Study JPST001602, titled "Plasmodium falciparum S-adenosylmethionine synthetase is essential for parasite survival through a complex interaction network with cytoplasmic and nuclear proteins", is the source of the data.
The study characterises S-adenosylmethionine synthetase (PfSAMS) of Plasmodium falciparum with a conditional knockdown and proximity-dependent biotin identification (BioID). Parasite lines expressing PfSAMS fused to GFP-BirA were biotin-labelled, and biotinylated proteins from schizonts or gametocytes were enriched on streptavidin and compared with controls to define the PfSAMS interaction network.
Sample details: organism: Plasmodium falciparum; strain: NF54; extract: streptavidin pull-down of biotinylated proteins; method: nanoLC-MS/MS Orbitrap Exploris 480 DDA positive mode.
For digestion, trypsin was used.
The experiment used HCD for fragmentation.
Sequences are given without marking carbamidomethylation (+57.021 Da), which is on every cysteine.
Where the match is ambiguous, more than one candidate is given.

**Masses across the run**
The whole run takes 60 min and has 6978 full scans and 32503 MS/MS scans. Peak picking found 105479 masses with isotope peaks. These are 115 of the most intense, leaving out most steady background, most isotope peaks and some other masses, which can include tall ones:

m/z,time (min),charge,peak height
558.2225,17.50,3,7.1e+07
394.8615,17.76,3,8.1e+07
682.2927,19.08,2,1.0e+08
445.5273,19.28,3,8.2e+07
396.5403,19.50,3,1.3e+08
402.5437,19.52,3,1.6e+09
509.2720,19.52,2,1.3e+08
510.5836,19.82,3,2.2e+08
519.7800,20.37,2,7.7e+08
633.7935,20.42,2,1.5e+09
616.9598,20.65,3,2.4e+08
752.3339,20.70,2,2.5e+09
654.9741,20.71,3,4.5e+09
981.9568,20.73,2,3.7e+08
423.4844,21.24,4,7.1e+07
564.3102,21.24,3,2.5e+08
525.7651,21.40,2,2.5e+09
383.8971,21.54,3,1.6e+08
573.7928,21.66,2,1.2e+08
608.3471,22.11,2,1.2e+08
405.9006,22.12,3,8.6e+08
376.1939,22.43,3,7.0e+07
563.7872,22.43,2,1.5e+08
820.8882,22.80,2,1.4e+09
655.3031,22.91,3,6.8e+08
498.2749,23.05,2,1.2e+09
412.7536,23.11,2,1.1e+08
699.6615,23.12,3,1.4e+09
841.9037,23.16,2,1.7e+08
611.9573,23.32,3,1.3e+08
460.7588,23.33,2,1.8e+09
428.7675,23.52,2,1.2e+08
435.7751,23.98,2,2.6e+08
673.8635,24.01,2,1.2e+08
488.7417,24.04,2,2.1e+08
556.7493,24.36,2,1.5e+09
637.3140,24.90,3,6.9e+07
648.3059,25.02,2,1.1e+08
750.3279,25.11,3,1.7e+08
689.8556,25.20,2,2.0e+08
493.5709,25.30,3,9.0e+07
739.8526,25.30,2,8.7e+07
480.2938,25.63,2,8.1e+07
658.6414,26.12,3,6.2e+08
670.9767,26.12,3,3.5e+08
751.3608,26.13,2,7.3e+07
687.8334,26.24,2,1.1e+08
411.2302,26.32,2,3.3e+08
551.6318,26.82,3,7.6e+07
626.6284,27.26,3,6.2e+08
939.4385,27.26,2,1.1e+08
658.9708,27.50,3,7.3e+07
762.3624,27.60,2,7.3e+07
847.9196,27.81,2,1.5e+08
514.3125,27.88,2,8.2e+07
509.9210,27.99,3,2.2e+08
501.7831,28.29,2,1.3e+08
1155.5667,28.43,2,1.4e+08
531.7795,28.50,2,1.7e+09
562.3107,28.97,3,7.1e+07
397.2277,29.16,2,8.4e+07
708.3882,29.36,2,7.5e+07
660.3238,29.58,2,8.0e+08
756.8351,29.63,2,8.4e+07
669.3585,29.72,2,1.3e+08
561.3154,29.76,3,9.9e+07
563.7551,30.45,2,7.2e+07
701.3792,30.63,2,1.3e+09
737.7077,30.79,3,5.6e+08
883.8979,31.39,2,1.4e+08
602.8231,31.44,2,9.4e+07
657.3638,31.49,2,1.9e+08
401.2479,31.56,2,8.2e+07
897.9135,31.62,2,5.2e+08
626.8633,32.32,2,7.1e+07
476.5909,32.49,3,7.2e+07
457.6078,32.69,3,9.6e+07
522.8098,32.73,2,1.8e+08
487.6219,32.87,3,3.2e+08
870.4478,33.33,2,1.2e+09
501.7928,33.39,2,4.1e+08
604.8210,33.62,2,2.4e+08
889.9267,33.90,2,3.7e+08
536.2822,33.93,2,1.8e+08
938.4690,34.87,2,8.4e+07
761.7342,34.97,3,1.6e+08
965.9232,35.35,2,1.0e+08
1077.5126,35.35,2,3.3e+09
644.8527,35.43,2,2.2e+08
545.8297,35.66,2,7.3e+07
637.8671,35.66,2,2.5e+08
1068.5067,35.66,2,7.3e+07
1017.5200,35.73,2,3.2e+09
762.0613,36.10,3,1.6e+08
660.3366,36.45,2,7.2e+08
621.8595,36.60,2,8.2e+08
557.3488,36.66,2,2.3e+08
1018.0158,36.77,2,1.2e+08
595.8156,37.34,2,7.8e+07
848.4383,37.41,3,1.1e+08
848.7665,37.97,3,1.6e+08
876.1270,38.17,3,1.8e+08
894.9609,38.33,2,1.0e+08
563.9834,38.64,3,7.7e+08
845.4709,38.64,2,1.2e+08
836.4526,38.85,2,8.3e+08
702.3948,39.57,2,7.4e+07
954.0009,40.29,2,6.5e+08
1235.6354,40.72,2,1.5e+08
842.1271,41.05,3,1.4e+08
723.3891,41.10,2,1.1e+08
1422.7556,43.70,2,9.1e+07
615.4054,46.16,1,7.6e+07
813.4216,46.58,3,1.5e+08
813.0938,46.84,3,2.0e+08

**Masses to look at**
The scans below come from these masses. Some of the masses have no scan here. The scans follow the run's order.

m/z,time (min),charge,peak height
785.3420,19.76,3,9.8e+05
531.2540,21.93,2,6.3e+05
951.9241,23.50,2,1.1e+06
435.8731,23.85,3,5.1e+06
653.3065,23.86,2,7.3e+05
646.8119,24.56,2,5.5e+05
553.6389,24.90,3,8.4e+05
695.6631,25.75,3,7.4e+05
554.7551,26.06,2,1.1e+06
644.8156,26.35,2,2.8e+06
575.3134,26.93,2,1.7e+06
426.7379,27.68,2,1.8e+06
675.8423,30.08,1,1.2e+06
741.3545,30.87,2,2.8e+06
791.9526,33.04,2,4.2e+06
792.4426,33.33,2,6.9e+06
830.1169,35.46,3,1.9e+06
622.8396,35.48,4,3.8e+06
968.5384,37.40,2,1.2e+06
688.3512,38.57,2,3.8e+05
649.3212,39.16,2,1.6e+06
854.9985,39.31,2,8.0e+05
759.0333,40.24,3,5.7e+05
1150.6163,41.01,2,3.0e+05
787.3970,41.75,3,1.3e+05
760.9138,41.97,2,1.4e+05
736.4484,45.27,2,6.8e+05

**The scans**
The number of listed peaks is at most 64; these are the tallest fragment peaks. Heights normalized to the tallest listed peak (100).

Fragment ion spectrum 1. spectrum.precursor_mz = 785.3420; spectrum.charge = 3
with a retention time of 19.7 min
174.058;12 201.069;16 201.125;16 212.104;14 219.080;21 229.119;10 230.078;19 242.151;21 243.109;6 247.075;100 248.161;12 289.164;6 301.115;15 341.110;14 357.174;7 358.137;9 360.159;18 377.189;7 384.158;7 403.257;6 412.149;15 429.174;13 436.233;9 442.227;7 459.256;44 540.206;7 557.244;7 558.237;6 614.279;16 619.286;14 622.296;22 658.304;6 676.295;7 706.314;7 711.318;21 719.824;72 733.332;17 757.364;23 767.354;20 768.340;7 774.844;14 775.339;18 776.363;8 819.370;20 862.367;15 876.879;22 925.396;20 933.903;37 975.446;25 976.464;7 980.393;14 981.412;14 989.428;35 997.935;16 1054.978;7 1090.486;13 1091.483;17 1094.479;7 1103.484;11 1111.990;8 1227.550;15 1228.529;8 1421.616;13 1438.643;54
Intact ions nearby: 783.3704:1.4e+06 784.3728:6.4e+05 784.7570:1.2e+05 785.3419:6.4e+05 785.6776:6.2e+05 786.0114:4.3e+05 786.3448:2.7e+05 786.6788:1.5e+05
Rank 1: MDIQNDAQPNHDLENCPNTK
Estimated confidence: 99%
Interpreted peaks:
201.13 int DI-28
212.10 int PN
219.08 a2
229.12 int DI
230.08 int ND
242.15 int IQ
243.11 int QN
247.08 b2
248.16 y2
301.12 int NDA
358.14 int QND
360.16 b3
429.17 int QNDA
442.23 y4-17
459.26 y4
614.28 y10^2
619.29 y5
706.31 int PNHDLE
711.32 y12-17^2
719.82 y12^2
733.33 y6
774.84 y13-18^2
775.34 y13-17^2
819.37 y14^2
862.37 y7
876.88 y15^2
925.40 y16-17^2
933.90 y16^2
975.45 y8
989.43 y17-17^2
997.94 y17^2
1090.49 y9
1091.48 y9 iso1
1103.48 y19-17^2
1111.99 y19^2
1227.55 y10
1421.62 y12-17
1438.64 y12

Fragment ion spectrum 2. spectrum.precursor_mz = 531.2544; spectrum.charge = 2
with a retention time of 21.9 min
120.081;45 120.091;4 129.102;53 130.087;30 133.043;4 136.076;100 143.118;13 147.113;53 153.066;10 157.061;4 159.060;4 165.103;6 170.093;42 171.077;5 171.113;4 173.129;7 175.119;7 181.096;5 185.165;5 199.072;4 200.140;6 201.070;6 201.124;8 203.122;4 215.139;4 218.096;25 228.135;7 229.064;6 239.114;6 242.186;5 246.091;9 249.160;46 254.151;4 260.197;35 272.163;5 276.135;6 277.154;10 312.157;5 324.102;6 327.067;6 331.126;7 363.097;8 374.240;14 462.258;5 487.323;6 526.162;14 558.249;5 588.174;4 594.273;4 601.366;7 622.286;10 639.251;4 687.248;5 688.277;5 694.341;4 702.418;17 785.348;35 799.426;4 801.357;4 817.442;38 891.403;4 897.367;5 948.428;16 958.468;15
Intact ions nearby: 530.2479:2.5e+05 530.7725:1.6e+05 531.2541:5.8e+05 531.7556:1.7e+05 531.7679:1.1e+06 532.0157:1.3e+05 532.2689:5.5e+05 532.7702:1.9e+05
Rank 1: LYYCSDIK
Estimated confidence: 99%
Interpreted peaks:
129.10 y1-18
130.09 y1-17
133.04 immonium C(cam)
136.08 immonium Y
147.11 y1
242.19 y2-18
249.16 a2
260.20 y2
277.15 b2
324.10 int YC
363.10 int CSD
462.26 y4
526.16 int YCSD
622.29 y5
785.35 y6

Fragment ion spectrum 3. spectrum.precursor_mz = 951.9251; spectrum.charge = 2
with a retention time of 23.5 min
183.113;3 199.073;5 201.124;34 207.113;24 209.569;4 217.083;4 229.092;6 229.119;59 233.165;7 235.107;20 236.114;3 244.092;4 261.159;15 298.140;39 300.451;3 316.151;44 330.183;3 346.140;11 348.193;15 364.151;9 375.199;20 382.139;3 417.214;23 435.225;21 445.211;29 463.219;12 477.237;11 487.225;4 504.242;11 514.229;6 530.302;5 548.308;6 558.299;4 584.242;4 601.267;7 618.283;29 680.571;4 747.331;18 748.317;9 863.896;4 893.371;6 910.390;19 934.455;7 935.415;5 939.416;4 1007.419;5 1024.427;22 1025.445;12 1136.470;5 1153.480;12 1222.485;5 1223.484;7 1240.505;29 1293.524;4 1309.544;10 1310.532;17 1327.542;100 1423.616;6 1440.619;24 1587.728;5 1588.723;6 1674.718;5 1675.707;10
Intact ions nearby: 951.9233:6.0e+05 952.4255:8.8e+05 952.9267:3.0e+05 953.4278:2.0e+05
Rank 1: VESFISSENYENENNK
Estimated confidence: 99%
Interpreted peaks:
199.07 int ES-18
201.12 a2
207.11 int SF-28
217.08 int ES
229.09 int NN
229.12 b2
235.11 int SF
244.09 int EN
261.16 y2
298.14 b3-18
316.15 b3
330.18 int SFI-18
346.14 int ESF-18
348.19 int SFI
364.15 int ESF
375.20 y3
435.23 a4
445.21 b4-18
463.22 b4
477.24 int ESFI
504.24 y4
558.30 b5-18
601.27 y5-17
618.28 y5
747.33 y6
893.37 y7-17
910.39 y7
1007.42 y8-17
1024.43 y8
1153.48 y9
1222.49 y10-18
1223.48 y10-17
1240.51 y10
1309.54 y11-18
1310.53 y11-17
1327.54 y11
1423.62 y12-17
1440.62 y12
1674.72 y14

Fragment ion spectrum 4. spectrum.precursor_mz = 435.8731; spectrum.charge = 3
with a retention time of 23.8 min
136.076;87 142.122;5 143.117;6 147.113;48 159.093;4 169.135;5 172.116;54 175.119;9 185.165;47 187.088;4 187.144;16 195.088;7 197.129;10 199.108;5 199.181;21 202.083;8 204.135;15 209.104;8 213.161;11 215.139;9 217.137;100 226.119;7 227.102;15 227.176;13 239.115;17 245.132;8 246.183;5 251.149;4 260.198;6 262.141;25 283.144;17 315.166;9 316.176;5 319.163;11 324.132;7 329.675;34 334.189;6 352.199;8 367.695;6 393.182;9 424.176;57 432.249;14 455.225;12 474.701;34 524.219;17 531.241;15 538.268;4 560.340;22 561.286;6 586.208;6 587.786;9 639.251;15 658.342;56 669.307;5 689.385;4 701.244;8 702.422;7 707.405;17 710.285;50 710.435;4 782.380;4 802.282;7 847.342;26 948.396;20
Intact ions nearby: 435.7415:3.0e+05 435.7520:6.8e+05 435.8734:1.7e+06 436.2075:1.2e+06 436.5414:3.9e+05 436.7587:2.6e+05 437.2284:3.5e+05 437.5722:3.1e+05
Rank 1: MILTHADMMDK
Estimated confidence: 99%
Interpreted peaks:
147.11 y1
217.14 a2
245.13 b2
262.14 y2
324.13 int HAD
334.19 b6^2
352.20 int LTH
393.18 y3
424.18 y7^2
474.70 y8^2
524.22 y4
531.24 y9^2
587.79 y10^2
639.25 y5
710.29 y6
782.38 b7
847.34 y7
948.40 y8

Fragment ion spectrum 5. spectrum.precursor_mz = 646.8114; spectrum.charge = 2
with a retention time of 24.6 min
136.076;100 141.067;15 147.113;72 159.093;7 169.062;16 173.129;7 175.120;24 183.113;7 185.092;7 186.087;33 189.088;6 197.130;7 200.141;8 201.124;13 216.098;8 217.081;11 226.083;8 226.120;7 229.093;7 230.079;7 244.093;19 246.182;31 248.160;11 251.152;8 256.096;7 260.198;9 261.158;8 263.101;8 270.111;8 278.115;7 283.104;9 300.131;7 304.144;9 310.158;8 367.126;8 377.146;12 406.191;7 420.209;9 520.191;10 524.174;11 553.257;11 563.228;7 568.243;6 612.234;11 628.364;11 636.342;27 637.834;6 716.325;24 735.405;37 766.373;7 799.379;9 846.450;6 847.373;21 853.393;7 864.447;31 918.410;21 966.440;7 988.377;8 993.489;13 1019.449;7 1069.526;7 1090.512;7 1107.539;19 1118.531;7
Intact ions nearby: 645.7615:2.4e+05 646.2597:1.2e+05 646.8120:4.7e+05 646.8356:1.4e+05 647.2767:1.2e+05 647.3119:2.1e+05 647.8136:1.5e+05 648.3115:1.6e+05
Rank 1: ANNEEVNDFIK
Estimated confidence: 99%
Interpreted peaks:
147.11 y1
169.06 b2-17
186.09 b2
260.20 y2
283.10 b3-17
300.13 b3
310.16 y5-17^2
377.15 int NDF
636.34 y5
735.41 y6
864.45 y7
993.49 y8
1090.51 y9-17
1107.54 y9

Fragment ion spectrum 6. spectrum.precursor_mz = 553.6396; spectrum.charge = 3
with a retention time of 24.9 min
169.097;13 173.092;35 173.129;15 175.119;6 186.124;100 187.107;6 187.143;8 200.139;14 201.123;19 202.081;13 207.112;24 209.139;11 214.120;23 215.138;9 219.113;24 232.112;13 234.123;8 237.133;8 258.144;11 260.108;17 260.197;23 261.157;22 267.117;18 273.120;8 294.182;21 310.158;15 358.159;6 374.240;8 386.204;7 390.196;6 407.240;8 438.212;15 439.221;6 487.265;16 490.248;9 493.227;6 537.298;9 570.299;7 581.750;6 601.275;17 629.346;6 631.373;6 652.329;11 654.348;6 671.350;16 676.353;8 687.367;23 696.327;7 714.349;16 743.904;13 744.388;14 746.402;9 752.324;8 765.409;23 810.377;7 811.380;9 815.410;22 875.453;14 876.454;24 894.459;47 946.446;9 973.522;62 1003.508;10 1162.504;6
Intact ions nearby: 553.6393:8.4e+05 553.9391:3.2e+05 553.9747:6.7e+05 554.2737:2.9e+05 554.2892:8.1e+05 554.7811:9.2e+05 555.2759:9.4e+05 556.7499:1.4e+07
Rank 1: TAISNAKPSLSVDDIK
Estimated confidence: 90%
Interpreted peaks:
173.09 b2
260.20 y2
273.12 int SNA
386.20 int AISN
487.27 y9^2
490.25 y4
676.35 y6
687.37 y13^2
743.90 y14^2
973.52 y9
Probably co-isolated: HVGIYTIEDIKNEK/3 at m/z 553.63, with b2 237.13, y3 390.20, b4 407.24, b6 671.35, y6 746.40, y7 875.45

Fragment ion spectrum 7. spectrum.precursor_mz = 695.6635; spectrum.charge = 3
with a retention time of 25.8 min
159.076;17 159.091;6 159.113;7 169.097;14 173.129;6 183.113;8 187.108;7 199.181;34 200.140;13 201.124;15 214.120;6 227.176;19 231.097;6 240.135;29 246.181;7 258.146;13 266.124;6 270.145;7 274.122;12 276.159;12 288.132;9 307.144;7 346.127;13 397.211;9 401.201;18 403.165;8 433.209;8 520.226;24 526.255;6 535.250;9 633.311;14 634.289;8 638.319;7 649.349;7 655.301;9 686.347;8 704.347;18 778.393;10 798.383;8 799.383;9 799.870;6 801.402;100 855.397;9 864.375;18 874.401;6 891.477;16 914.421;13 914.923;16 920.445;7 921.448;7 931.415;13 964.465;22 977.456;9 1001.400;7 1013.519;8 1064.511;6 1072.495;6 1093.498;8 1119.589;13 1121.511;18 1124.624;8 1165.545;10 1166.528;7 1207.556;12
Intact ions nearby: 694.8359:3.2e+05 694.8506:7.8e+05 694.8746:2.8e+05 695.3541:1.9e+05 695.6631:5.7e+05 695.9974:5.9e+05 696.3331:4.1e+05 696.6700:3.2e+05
Rank 1: ASVTEDFKNEYPAIDEEK
Estimated confidence: 99%
Interpreted peaks:
159.08 b2
159.11 int SV-28
169.10 int PA
173.13 int VT-28
183.11 int VT-18
187.11 int SV
201.12 int VT
231.10 int TE
240.14 b3-18
258.15 b3
276.16 y2
346.13 int TED
397.21 int PAID
401.20 y7^2
520.23 y4
526.26 int PAIDE
535.25 int KNEY
633.31 y5
634.29 b11-17^2
686.35 y6-18
704.35 y6
799.38 y13^2
801.40 y7
855.40 y14-17^2
914.42 y15^2
914.92 y15^2 iso1
964.47 y8
1093.50 y9
1121.51 b10
1207.56 y10

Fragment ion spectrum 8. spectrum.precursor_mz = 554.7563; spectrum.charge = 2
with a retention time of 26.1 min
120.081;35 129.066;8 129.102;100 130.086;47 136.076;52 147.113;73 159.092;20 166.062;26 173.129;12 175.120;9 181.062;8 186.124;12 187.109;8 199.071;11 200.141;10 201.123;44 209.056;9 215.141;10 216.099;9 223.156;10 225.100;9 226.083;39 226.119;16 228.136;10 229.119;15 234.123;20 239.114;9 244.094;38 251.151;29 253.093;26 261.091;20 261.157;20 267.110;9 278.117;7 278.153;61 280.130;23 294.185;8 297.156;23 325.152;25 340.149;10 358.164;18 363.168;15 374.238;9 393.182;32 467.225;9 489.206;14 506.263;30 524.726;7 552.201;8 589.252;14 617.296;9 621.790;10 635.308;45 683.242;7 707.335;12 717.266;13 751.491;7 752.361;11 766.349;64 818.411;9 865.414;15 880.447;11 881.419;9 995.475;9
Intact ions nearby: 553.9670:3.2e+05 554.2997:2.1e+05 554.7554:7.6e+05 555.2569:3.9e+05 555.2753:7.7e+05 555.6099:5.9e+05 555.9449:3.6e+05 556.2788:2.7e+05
Rank 1: ENVMEIDMK
Estimated confidence: 99%
Interpreted peaks:
129.10 y1-18
130.09 y1-17
147.11 y1
216.10 a2
226.08 b2-18
244.09 b2
278.15 y2
325.15 b3-18
340.15 int EID-18
358.16 int EID
393.18 y3
489.21 int MEID
506.26 y4
617.30 y5-18
635.31 y5
766.35 y6
865.41 y7

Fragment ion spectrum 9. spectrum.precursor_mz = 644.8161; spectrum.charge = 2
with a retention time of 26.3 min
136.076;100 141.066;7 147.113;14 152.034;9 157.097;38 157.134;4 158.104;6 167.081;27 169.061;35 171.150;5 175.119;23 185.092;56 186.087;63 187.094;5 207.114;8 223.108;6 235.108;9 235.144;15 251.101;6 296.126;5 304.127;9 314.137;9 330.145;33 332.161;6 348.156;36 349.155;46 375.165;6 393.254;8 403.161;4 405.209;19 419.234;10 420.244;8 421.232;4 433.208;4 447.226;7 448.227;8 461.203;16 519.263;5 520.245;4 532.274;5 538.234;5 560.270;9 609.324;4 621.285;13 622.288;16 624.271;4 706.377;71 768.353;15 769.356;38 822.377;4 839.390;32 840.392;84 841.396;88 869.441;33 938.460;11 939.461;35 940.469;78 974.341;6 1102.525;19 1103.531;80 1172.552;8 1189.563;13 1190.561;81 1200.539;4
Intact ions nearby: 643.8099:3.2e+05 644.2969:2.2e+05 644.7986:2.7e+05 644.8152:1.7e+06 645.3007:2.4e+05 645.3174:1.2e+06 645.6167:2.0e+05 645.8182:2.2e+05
Rank 1: GQYAYPSEFVK
Estimated confidence: 99%
Interpreted peaks:
136.08 immonium Y
147.11 y1
169.06 b2-17
186.09 b2
296.13 int PSE-18
314.14 int PSE
330.15 int YPS-18
332.16 int AYP
348.16 int YPS
393.25 y3
403.16 b4-17
461.20 int PSEF
560.27 int PSEFV
609.32 y5
706.38 y6
869.44 y7
940.47 y8
1103.53 y9

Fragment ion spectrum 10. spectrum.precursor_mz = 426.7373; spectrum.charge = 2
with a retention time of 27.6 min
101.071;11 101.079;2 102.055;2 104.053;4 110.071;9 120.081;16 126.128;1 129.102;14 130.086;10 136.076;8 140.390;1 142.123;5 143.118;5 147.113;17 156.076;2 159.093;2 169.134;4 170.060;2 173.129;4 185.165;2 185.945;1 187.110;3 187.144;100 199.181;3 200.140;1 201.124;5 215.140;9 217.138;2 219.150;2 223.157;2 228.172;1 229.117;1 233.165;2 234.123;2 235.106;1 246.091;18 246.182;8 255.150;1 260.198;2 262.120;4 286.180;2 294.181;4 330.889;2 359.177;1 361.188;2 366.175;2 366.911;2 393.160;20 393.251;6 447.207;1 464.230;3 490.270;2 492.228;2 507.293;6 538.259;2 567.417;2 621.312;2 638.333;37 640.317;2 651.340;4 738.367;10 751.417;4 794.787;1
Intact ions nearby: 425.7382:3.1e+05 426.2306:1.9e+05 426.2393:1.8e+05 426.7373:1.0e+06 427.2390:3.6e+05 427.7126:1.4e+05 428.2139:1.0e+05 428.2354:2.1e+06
Rank 1: TIMNFVK
Estimated confidence: 99%
Interpreted peaks:
104.05 immonium M
120.08 immonium F
129.10 y1-18
130.09 y1-17
147.11 y1
187.14 a2
215.14 b2
228.17 y2-18
234.12 int NF-28
246.09 int MN
246.18 y2
262.12 int NF
359.18 int IMN
361.19 int NFV
393.16 int MNF
393.25 y3
490.27 y4-17
492.23 int MNFV
507.29 y4
621.31 y5-17
638.33 y5
751.42 y6

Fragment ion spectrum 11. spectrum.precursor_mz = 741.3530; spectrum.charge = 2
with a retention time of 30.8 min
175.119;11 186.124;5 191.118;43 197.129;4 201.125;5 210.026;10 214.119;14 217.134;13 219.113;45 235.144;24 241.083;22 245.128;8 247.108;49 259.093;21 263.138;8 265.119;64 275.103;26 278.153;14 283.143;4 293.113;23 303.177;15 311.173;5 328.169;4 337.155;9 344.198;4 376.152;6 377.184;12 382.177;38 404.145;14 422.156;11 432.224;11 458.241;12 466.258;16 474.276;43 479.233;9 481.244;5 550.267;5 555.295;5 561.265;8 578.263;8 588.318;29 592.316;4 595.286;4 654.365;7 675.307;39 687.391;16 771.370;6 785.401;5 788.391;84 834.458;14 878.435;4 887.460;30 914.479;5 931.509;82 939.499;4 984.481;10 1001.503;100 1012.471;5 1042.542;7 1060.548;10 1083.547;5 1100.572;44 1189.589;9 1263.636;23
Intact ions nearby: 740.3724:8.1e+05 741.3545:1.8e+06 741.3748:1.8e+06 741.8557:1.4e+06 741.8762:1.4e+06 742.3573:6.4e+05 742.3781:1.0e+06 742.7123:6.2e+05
Rank 1: EYEEPFVNPVMK
Estimated confidence: 99%
Interpreted peaks:
265.12 a2
275.10 b2-18
278.15 y2
293.11 b2
311.17 int VNP
328.17 int PVM
344.20 y6^2
404.15 b3-18
422.16 b3
458.24 int PFVN
466.26 y8^2
474.28 y4
555.30 int PFVNP
588.32 y5
654.37 int PFVNPV
687.39 y6
834.46 y7
914.48 y8-17
931.51 y8
1042.54 y9-18
1060.55 y9
1189.59 y10
Probably co-isolated: AFYVNVLNEEQR/2 at m/z 741.37, with y1 175.12, b2 219.11, y2 303.18, b3 382.18, y3 432.22, b4 481.24, y4 561.27, b5 595.29, y5 675.31, y6 788.39, y7 887.46, y8 1001.50, y9 1100.57, y10 1263.64

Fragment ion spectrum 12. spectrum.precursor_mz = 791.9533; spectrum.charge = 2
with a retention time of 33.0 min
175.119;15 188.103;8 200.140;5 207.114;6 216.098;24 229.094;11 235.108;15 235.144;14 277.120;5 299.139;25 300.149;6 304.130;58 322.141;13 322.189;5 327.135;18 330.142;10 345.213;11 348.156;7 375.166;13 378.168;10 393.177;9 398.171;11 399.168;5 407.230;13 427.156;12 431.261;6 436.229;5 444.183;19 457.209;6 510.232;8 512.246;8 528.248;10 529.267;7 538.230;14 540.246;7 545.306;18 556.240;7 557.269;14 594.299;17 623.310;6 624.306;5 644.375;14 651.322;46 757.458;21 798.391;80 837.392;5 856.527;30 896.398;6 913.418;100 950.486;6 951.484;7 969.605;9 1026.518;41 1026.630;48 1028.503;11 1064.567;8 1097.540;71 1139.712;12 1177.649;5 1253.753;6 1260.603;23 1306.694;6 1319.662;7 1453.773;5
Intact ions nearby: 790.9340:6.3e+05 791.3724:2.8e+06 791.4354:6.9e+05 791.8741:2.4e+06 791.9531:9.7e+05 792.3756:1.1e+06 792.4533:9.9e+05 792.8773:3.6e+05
Rank 1: NTNNIGIVLVNNGLK
Estimated confidence: 99%
Interpreted peaks:
188.10 a2
216.10 b2
330.14 b3
427.16 b4-17
431.26 y4
444.18 b4
540.25 b5-17
545.31 y5
557.27 b5
644.38 y6
757.46 y7
856.53 y8
969.61 y9
1026.63 y10
1139.71 y11
1253.75 y12
Probably co-isolated: GTYYAIDFGGTNFR/2 at m/z 791.37, with y1 175.12, b3 322.14, y2 322.19, y3 436.23, b5 556.24, y5 594.30, y6 651.32, y7 798.39, y8 913.42, y10 1097.54, y11 1260.60

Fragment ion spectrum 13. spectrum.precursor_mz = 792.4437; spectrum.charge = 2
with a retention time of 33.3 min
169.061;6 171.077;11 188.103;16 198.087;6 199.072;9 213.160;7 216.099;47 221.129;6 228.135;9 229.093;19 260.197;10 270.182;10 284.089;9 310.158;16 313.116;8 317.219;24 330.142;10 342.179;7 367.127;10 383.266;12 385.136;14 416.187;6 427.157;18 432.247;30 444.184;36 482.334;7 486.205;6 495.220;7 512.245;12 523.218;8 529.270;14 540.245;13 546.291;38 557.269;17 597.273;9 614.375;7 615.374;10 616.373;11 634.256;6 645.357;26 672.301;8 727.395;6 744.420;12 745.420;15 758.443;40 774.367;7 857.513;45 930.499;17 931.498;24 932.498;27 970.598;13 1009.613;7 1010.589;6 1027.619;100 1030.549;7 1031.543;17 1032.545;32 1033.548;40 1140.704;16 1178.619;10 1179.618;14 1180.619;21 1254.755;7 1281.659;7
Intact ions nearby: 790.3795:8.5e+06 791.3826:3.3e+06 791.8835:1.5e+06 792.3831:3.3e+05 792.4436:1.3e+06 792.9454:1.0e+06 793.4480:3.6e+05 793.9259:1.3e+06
Against scan 12, the neutral mass is about 0.98 Da heavier. Shared peaks include that scan's b2, b3, b4 and b5. Shifted by that mass: scan 12's y4 to 432.25, y5 to 546.29, y6 to 645.36, y7 to 758.44, y8 to 857.51.
Rank 1: NTNNIGIVLVNN[Deamidated]GLK
Estimated confidence: 99%
Interpreted peaks:
188.10 a2
198.09 b2-18
199.07 b2-17
213.16 int IV
216.10 b2
228.14 int NI
229.09 int NN
260.20 y2
270.18 int GIV
313.12 b3-17
317.22 y3
330.14 b3
342.18 int NNI
383.27 int IGIV
427.16 b4-17
432.25 y4
444.18 b4
540.25 b5-17
546.29 y5
557.27 b5
645.36 y6
758.44 y7
857.51 y8
970.60 y9
1010.59 y10-17
1027.62 y10
1140.70 y11
1254.76 y12

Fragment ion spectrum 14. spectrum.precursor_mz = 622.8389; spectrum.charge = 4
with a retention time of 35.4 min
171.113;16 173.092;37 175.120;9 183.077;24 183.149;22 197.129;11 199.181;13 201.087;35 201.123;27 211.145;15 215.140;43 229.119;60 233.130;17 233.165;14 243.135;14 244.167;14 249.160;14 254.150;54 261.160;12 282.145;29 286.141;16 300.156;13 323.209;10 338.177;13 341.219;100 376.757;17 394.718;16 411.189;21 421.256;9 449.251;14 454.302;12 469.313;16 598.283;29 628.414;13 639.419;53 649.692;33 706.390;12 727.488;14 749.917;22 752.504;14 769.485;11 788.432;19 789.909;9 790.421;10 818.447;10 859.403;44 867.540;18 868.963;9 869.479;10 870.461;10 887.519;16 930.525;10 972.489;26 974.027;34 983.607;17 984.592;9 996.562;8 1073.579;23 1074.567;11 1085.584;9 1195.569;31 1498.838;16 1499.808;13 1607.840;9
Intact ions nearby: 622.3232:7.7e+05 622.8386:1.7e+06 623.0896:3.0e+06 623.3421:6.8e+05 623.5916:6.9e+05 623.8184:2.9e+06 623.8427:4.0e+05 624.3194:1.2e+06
Rank 1: EAVELPLTHPELYEDIGIKPPK
Estimated confidence: 99%
Interpreted peaks:
171.11 y3^2
173.09 a2
183.08 b2-18
183.15 int LP-28
197.13 int LT-18
201.09 b2
201.12 int VE-28
211.15 int LP
215.14 int LT
229.12 int VE
243.14 int EL
244.17 y2
282.15 b3-18
286.14 int DIG
300.16 b3
323.21 y3-18
341.22 y3
376.76 y7^2
411.19 b4-18
449.25 int PLTH
469.31 y4
639.42 y6
649.69 y17^3
749.92 y13^2
752.50 y7
818.45 y14^2
867.54 y8
868.96 y15^2
974.03 y17^2
996.56 y9
1074.57 b19^2
1498.84 y13

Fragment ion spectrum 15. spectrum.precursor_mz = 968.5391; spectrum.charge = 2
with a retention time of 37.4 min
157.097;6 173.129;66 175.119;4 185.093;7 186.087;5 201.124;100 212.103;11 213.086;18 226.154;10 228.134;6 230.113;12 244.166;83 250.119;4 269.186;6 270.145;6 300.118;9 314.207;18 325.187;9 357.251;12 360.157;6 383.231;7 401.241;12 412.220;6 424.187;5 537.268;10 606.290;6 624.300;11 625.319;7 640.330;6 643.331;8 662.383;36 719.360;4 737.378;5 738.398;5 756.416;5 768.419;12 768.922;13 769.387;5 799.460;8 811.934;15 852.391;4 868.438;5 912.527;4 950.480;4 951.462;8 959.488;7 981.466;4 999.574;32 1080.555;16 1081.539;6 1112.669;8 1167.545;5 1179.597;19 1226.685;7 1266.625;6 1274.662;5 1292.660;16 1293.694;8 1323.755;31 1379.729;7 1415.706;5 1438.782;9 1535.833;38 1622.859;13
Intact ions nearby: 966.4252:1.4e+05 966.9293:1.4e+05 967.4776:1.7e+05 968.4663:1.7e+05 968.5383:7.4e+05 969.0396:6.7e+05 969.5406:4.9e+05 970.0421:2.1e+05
Rank 1: TVISPDPNISIDEVVIPK
Estimated confidence: 99%
Interpreted peaks:
157.10 int SP-28
173.13 a2
185.09 int SP
201.12 b2
212.10 int PN
213.09 int PD
226.15 y2-18
228.13 int NI
244.17 y2
300.12 int SPD
314.21 b3
325.19 int PNI
357.25 y3
383.23 b4-18
401.24 b4
412.22 int PNIS
537.27 int PDPNI
624.30 int PDPNIS
640.33 int PNISID
662.38 y12^2
768.42 y14^2
768.92 y14^2 iso1
799.46 y7
811.93 y15^2
999.57 y9
1112.67 y10
1323.76 y12
1438.78 y13
1535.83 y14
1622.86 y15

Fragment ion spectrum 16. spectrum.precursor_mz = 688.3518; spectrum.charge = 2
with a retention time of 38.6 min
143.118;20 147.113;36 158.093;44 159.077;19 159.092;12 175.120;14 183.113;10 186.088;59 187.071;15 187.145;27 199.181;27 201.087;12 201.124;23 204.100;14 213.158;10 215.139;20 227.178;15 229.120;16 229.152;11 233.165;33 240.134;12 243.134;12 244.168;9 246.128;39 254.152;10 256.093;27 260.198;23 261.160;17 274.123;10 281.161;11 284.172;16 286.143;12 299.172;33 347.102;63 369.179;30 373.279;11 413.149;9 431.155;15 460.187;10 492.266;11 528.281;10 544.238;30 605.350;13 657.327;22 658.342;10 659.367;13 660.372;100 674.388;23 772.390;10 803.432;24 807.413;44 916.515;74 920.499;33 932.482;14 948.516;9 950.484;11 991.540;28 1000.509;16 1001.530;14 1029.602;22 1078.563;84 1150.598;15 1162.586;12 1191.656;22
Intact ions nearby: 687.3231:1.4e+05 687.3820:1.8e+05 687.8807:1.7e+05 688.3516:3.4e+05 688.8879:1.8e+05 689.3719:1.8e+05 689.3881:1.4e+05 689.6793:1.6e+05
Rank 1: DACIIEWDIIK
Estimated confidence: 99%
Interpreted peaks:
147.11 y1
159.08 a2
159.09 immonium W
187.07 b2
260.20 y2
347.10 b3
373.28 y3
413.15 int EWD-18
431.16 int EWD
460.19 b4
528.28 int WDII
544.24 int IEWD
674.39 y5
803.43 y6
916.52 y7
1029.60 y8

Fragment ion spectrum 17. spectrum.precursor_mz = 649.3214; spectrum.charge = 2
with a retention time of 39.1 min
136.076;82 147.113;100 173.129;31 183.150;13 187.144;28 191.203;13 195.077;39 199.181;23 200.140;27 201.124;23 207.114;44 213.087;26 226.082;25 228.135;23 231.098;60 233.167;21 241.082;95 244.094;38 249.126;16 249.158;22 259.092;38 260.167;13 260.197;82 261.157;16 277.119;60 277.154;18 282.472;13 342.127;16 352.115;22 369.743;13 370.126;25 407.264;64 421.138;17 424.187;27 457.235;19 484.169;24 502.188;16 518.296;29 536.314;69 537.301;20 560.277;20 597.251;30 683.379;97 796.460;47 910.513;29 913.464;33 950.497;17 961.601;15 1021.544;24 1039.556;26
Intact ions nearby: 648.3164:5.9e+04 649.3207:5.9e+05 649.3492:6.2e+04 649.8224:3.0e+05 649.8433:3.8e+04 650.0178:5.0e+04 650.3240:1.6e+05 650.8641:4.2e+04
Rank 1: EEENLFEFLK
Estimated confidence: 99%
Interpreted peaks:
147.11 y1
200.14 int NL-28
226.08 int EN-18
228.14 int NL
231.10 a2
241.08 b2-18
244.09 int EN
249.13 int FE-28
259.09 b2
260.20 y2
277.12 int FE
370.13 b3-18
407.26 y3
424.19 int FEF
484.17 b4-18
502.19 b4
518.30 y4-18
536.31 y4
597.25 b5-18
683.38 y5
796.46 y6
910.51 y7
1021.54 y8-18
1039.56 y8

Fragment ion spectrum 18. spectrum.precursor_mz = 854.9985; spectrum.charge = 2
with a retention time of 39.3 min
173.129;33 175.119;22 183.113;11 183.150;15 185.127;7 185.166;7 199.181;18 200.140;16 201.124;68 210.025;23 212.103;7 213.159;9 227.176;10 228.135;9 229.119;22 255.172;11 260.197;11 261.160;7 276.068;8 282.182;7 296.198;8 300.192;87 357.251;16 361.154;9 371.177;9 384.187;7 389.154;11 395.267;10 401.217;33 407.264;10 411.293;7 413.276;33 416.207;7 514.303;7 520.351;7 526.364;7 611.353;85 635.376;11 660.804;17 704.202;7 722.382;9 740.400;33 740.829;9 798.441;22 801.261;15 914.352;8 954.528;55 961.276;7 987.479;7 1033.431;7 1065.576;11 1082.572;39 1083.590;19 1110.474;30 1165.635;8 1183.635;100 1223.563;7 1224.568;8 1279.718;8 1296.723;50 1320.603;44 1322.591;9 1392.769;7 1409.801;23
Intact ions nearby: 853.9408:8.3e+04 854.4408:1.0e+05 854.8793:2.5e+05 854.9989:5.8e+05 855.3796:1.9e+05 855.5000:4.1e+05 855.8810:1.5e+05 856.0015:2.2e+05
Rank 1: SLVLLTQTLEPLPER
Estimated confidence: 99%
Interpreted peaks:
173.13 a2
175.12 y1
183.11 b2-18
185.17 int LV-28
199.18 int LL-28
201.12 b2
213.16 int LV
227.18 int LL
282.18 b3-18
300.19 b3
384.19 y3-17
395.27 b4-18
401.22 y3
413.28 b4
514.30 y4
526.36 b5
611.35 y5
722.38 y6-18
740.40 y6
954.53 y8
1065.58 y9-17
1082.57 y9
1165.64 y10-18
1183.64 y10
1296.72 y11
1392.77 y12-17
1409.80 y12

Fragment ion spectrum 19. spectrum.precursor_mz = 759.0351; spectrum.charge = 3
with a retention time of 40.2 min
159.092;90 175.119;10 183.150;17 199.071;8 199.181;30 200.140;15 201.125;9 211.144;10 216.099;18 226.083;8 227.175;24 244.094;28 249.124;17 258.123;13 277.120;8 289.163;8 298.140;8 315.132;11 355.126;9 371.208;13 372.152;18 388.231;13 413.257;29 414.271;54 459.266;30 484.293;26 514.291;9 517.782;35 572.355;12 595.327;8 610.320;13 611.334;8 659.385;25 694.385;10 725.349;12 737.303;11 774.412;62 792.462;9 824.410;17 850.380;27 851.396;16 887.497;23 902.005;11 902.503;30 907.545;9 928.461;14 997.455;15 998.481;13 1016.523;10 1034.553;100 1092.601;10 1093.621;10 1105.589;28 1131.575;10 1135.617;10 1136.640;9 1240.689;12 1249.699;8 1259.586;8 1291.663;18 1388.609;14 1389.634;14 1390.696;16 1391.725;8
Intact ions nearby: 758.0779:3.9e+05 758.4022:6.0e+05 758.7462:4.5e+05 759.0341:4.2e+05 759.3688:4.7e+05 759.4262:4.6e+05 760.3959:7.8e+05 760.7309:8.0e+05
Rank 1: ENHPCVIFFDEIDSIAVNR
Estimated confidence: 99%
Interpreted peaks:
175.12 y1
216.10 a2
226.08 b2-18
244.09 b2
289.16 y2
371.21 y3-17
388.23 y3
459.27 y4
572.36 y5
659.39 y6
737.30 b6
774.41 y7
850.38 b7
887.50 y8
997.46 b8
1016.52 y9
1131.58 y10
1388.61 b11
Probably co-isolated: LLWAPIVDSVYNK/2 at m/z 759.43, with b2 227.18, b3 413.26, b4 484.29, y5 610.32, y6 725.35, y9 1034.55, y10 1105.59, y11 1291.66

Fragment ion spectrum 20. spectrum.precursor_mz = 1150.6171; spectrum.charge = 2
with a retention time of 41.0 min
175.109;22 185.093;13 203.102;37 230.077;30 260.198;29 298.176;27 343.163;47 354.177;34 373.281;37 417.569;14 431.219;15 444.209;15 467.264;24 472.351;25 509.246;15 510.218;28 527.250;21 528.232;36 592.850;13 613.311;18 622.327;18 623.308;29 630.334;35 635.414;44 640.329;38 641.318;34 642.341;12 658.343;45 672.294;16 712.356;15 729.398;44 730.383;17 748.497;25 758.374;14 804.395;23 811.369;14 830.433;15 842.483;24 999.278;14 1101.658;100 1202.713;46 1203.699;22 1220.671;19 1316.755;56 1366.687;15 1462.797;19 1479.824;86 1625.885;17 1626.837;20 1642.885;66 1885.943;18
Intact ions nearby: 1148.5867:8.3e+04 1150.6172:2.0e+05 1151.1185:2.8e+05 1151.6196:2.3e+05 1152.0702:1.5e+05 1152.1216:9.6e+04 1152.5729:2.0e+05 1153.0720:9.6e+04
Rank 1: TTIDNLYYNTPQQLYVILK
Estimated confidence: 99%
Interpreted peaks:
175.11 a2
185.09 b2-18
203.10 b2
230.08 int DN
260.20 y2
298.18 b3-18
343.16 int IDN
354.18 int PQQ
373.28 y3
431.22 b4
444.21 int TIDN
467.26 int PQQL
472.35 y4
527.25 b5-18
528.23 b5-17
592.85 y10-18^2
635.41 y5
640.33 b6-18
641.32 b6-17
658.34 b6
729.40 int PQQLYV
748.50 y6
1101.66 y9
1202.71 y10
1316.76 y11
1462.80 y12-17
1479.82 y12
1625.89 y13-17
1642.89 y13

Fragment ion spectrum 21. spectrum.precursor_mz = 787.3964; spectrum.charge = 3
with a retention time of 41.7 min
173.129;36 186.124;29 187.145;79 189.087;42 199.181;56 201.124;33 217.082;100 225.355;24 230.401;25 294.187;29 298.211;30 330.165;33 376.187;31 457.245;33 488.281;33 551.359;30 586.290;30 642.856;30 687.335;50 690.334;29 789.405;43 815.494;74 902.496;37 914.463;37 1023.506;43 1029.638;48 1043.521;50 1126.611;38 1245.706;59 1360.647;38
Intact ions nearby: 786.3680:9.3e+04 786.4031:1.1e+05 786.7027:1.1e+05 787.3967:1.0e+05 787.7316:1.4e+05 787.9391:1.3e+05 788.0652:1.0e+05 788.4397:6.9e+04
Rank 1: GKEVFEVLAENTENITEYFK
Estimated confidence: 99%
Interpreted peaks:
186.12 b2
294.19 y2
376.19 int EVF
457.25 y3
586.29 y4
687.34 y5
690.33 b6
789.41 b7
902.50 b8
914.46 y7
1023.51 y17^2
1043.52 y8

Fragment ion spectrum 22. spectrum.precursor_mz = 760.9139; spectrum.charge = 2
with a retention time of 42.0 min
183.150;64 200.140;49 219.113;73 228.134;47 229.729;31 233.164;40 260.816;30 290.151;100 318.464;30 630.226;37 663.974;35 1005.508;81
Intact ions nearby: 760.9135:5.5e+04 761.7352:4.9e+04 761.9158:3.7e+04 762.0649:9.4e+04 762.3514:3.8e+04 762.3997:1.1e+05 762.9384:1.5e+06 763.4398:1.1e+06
Rank 1: AFALLSCIANDVVK
Estimated confidence: 60%
Interpreted peaks:
219.11 b2
290.15 b3
1005.51 y9

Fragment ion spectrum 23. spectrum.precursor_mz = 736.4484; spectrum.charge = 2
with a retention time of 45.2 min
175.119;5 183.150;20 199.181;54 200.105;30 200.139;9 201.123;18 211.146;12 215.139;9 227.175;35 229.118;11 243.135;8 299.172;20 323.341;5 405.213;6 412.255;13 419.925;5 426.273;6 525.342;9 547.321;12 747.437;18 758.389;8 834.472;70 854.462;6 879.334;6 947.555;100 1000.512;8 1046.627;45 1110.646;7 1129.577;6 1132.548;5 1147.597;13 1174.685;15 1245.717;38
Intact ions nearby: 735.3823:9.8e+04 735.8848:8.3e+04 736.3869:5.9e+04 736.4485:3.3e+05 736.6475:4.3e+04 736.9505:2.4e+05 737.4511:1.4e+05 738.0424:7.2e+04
Rank 1: LIAQVISSLTASLR
Estimated confidence: 99%
Interpreted peaks:
175.12 y1
199.18 a2
200.11 int AQ
201.12 int IS
215.14 int LT
227.18 b2
299.17 int AQV
412.26 int IAQV
426.27 b4
525.34 b5
547.32 y5
747.44 y7
834.47 y8
947.56 y9
1046.63 y10
1174.69 y11
1245.72 y12

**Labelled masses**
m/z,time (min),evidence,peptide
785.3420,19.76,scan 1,MDIQNDAQPNHDLENCPNTK
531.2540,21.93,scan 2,LYYCSDIK
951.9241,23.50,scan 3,VESFISSENYENENNK
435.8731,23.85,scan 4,MILTHADMMDK
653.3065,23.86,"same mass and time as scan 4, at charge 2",MILTHADMMDK
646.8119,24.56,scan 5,ANNEEVNDFIK
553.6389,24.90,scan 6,TAISNAKPSLSVDDIK
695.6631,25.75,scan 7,ASVTEDFKNEYPAIDEEK
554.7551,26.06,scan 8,ENVMEIDMK
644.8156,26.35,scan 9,GQYAYPSEFVK
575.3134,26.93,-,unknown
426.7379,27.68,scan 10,TIMNFVK
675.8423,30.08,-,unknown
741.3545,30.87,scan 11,EYEEPFVNPVMK
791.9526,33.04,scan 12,NTNNIGIVLVNNGLK
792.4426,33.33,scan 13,NTNNIGIVLVNN[Deamidated]GLK
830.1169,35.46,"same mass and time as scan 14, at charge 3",EAVELPLTHPELYEDIGIKPPK
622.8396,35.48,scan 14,EAVELPLTHPELYEDIGIKPPK
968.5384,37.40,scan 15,TVISPDPNISIDEVVIPK
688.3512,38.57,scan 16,DACIIEWDIIK
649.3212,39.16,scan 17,EEENLFEFLK
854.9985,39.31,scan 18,SLVLLTQTLEPLPER
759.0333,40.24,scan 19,ENHPCVIFFDEIDSIAVNR
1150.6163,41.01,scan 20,TTIDNLYYNTPQQLYVILK
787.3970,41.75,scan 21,GKEVFEVLAENTENITEYFK
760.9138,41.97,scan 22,AFALLSCIANDVVK (uncertain)
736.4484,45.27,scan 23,LIAQVISSLTASLR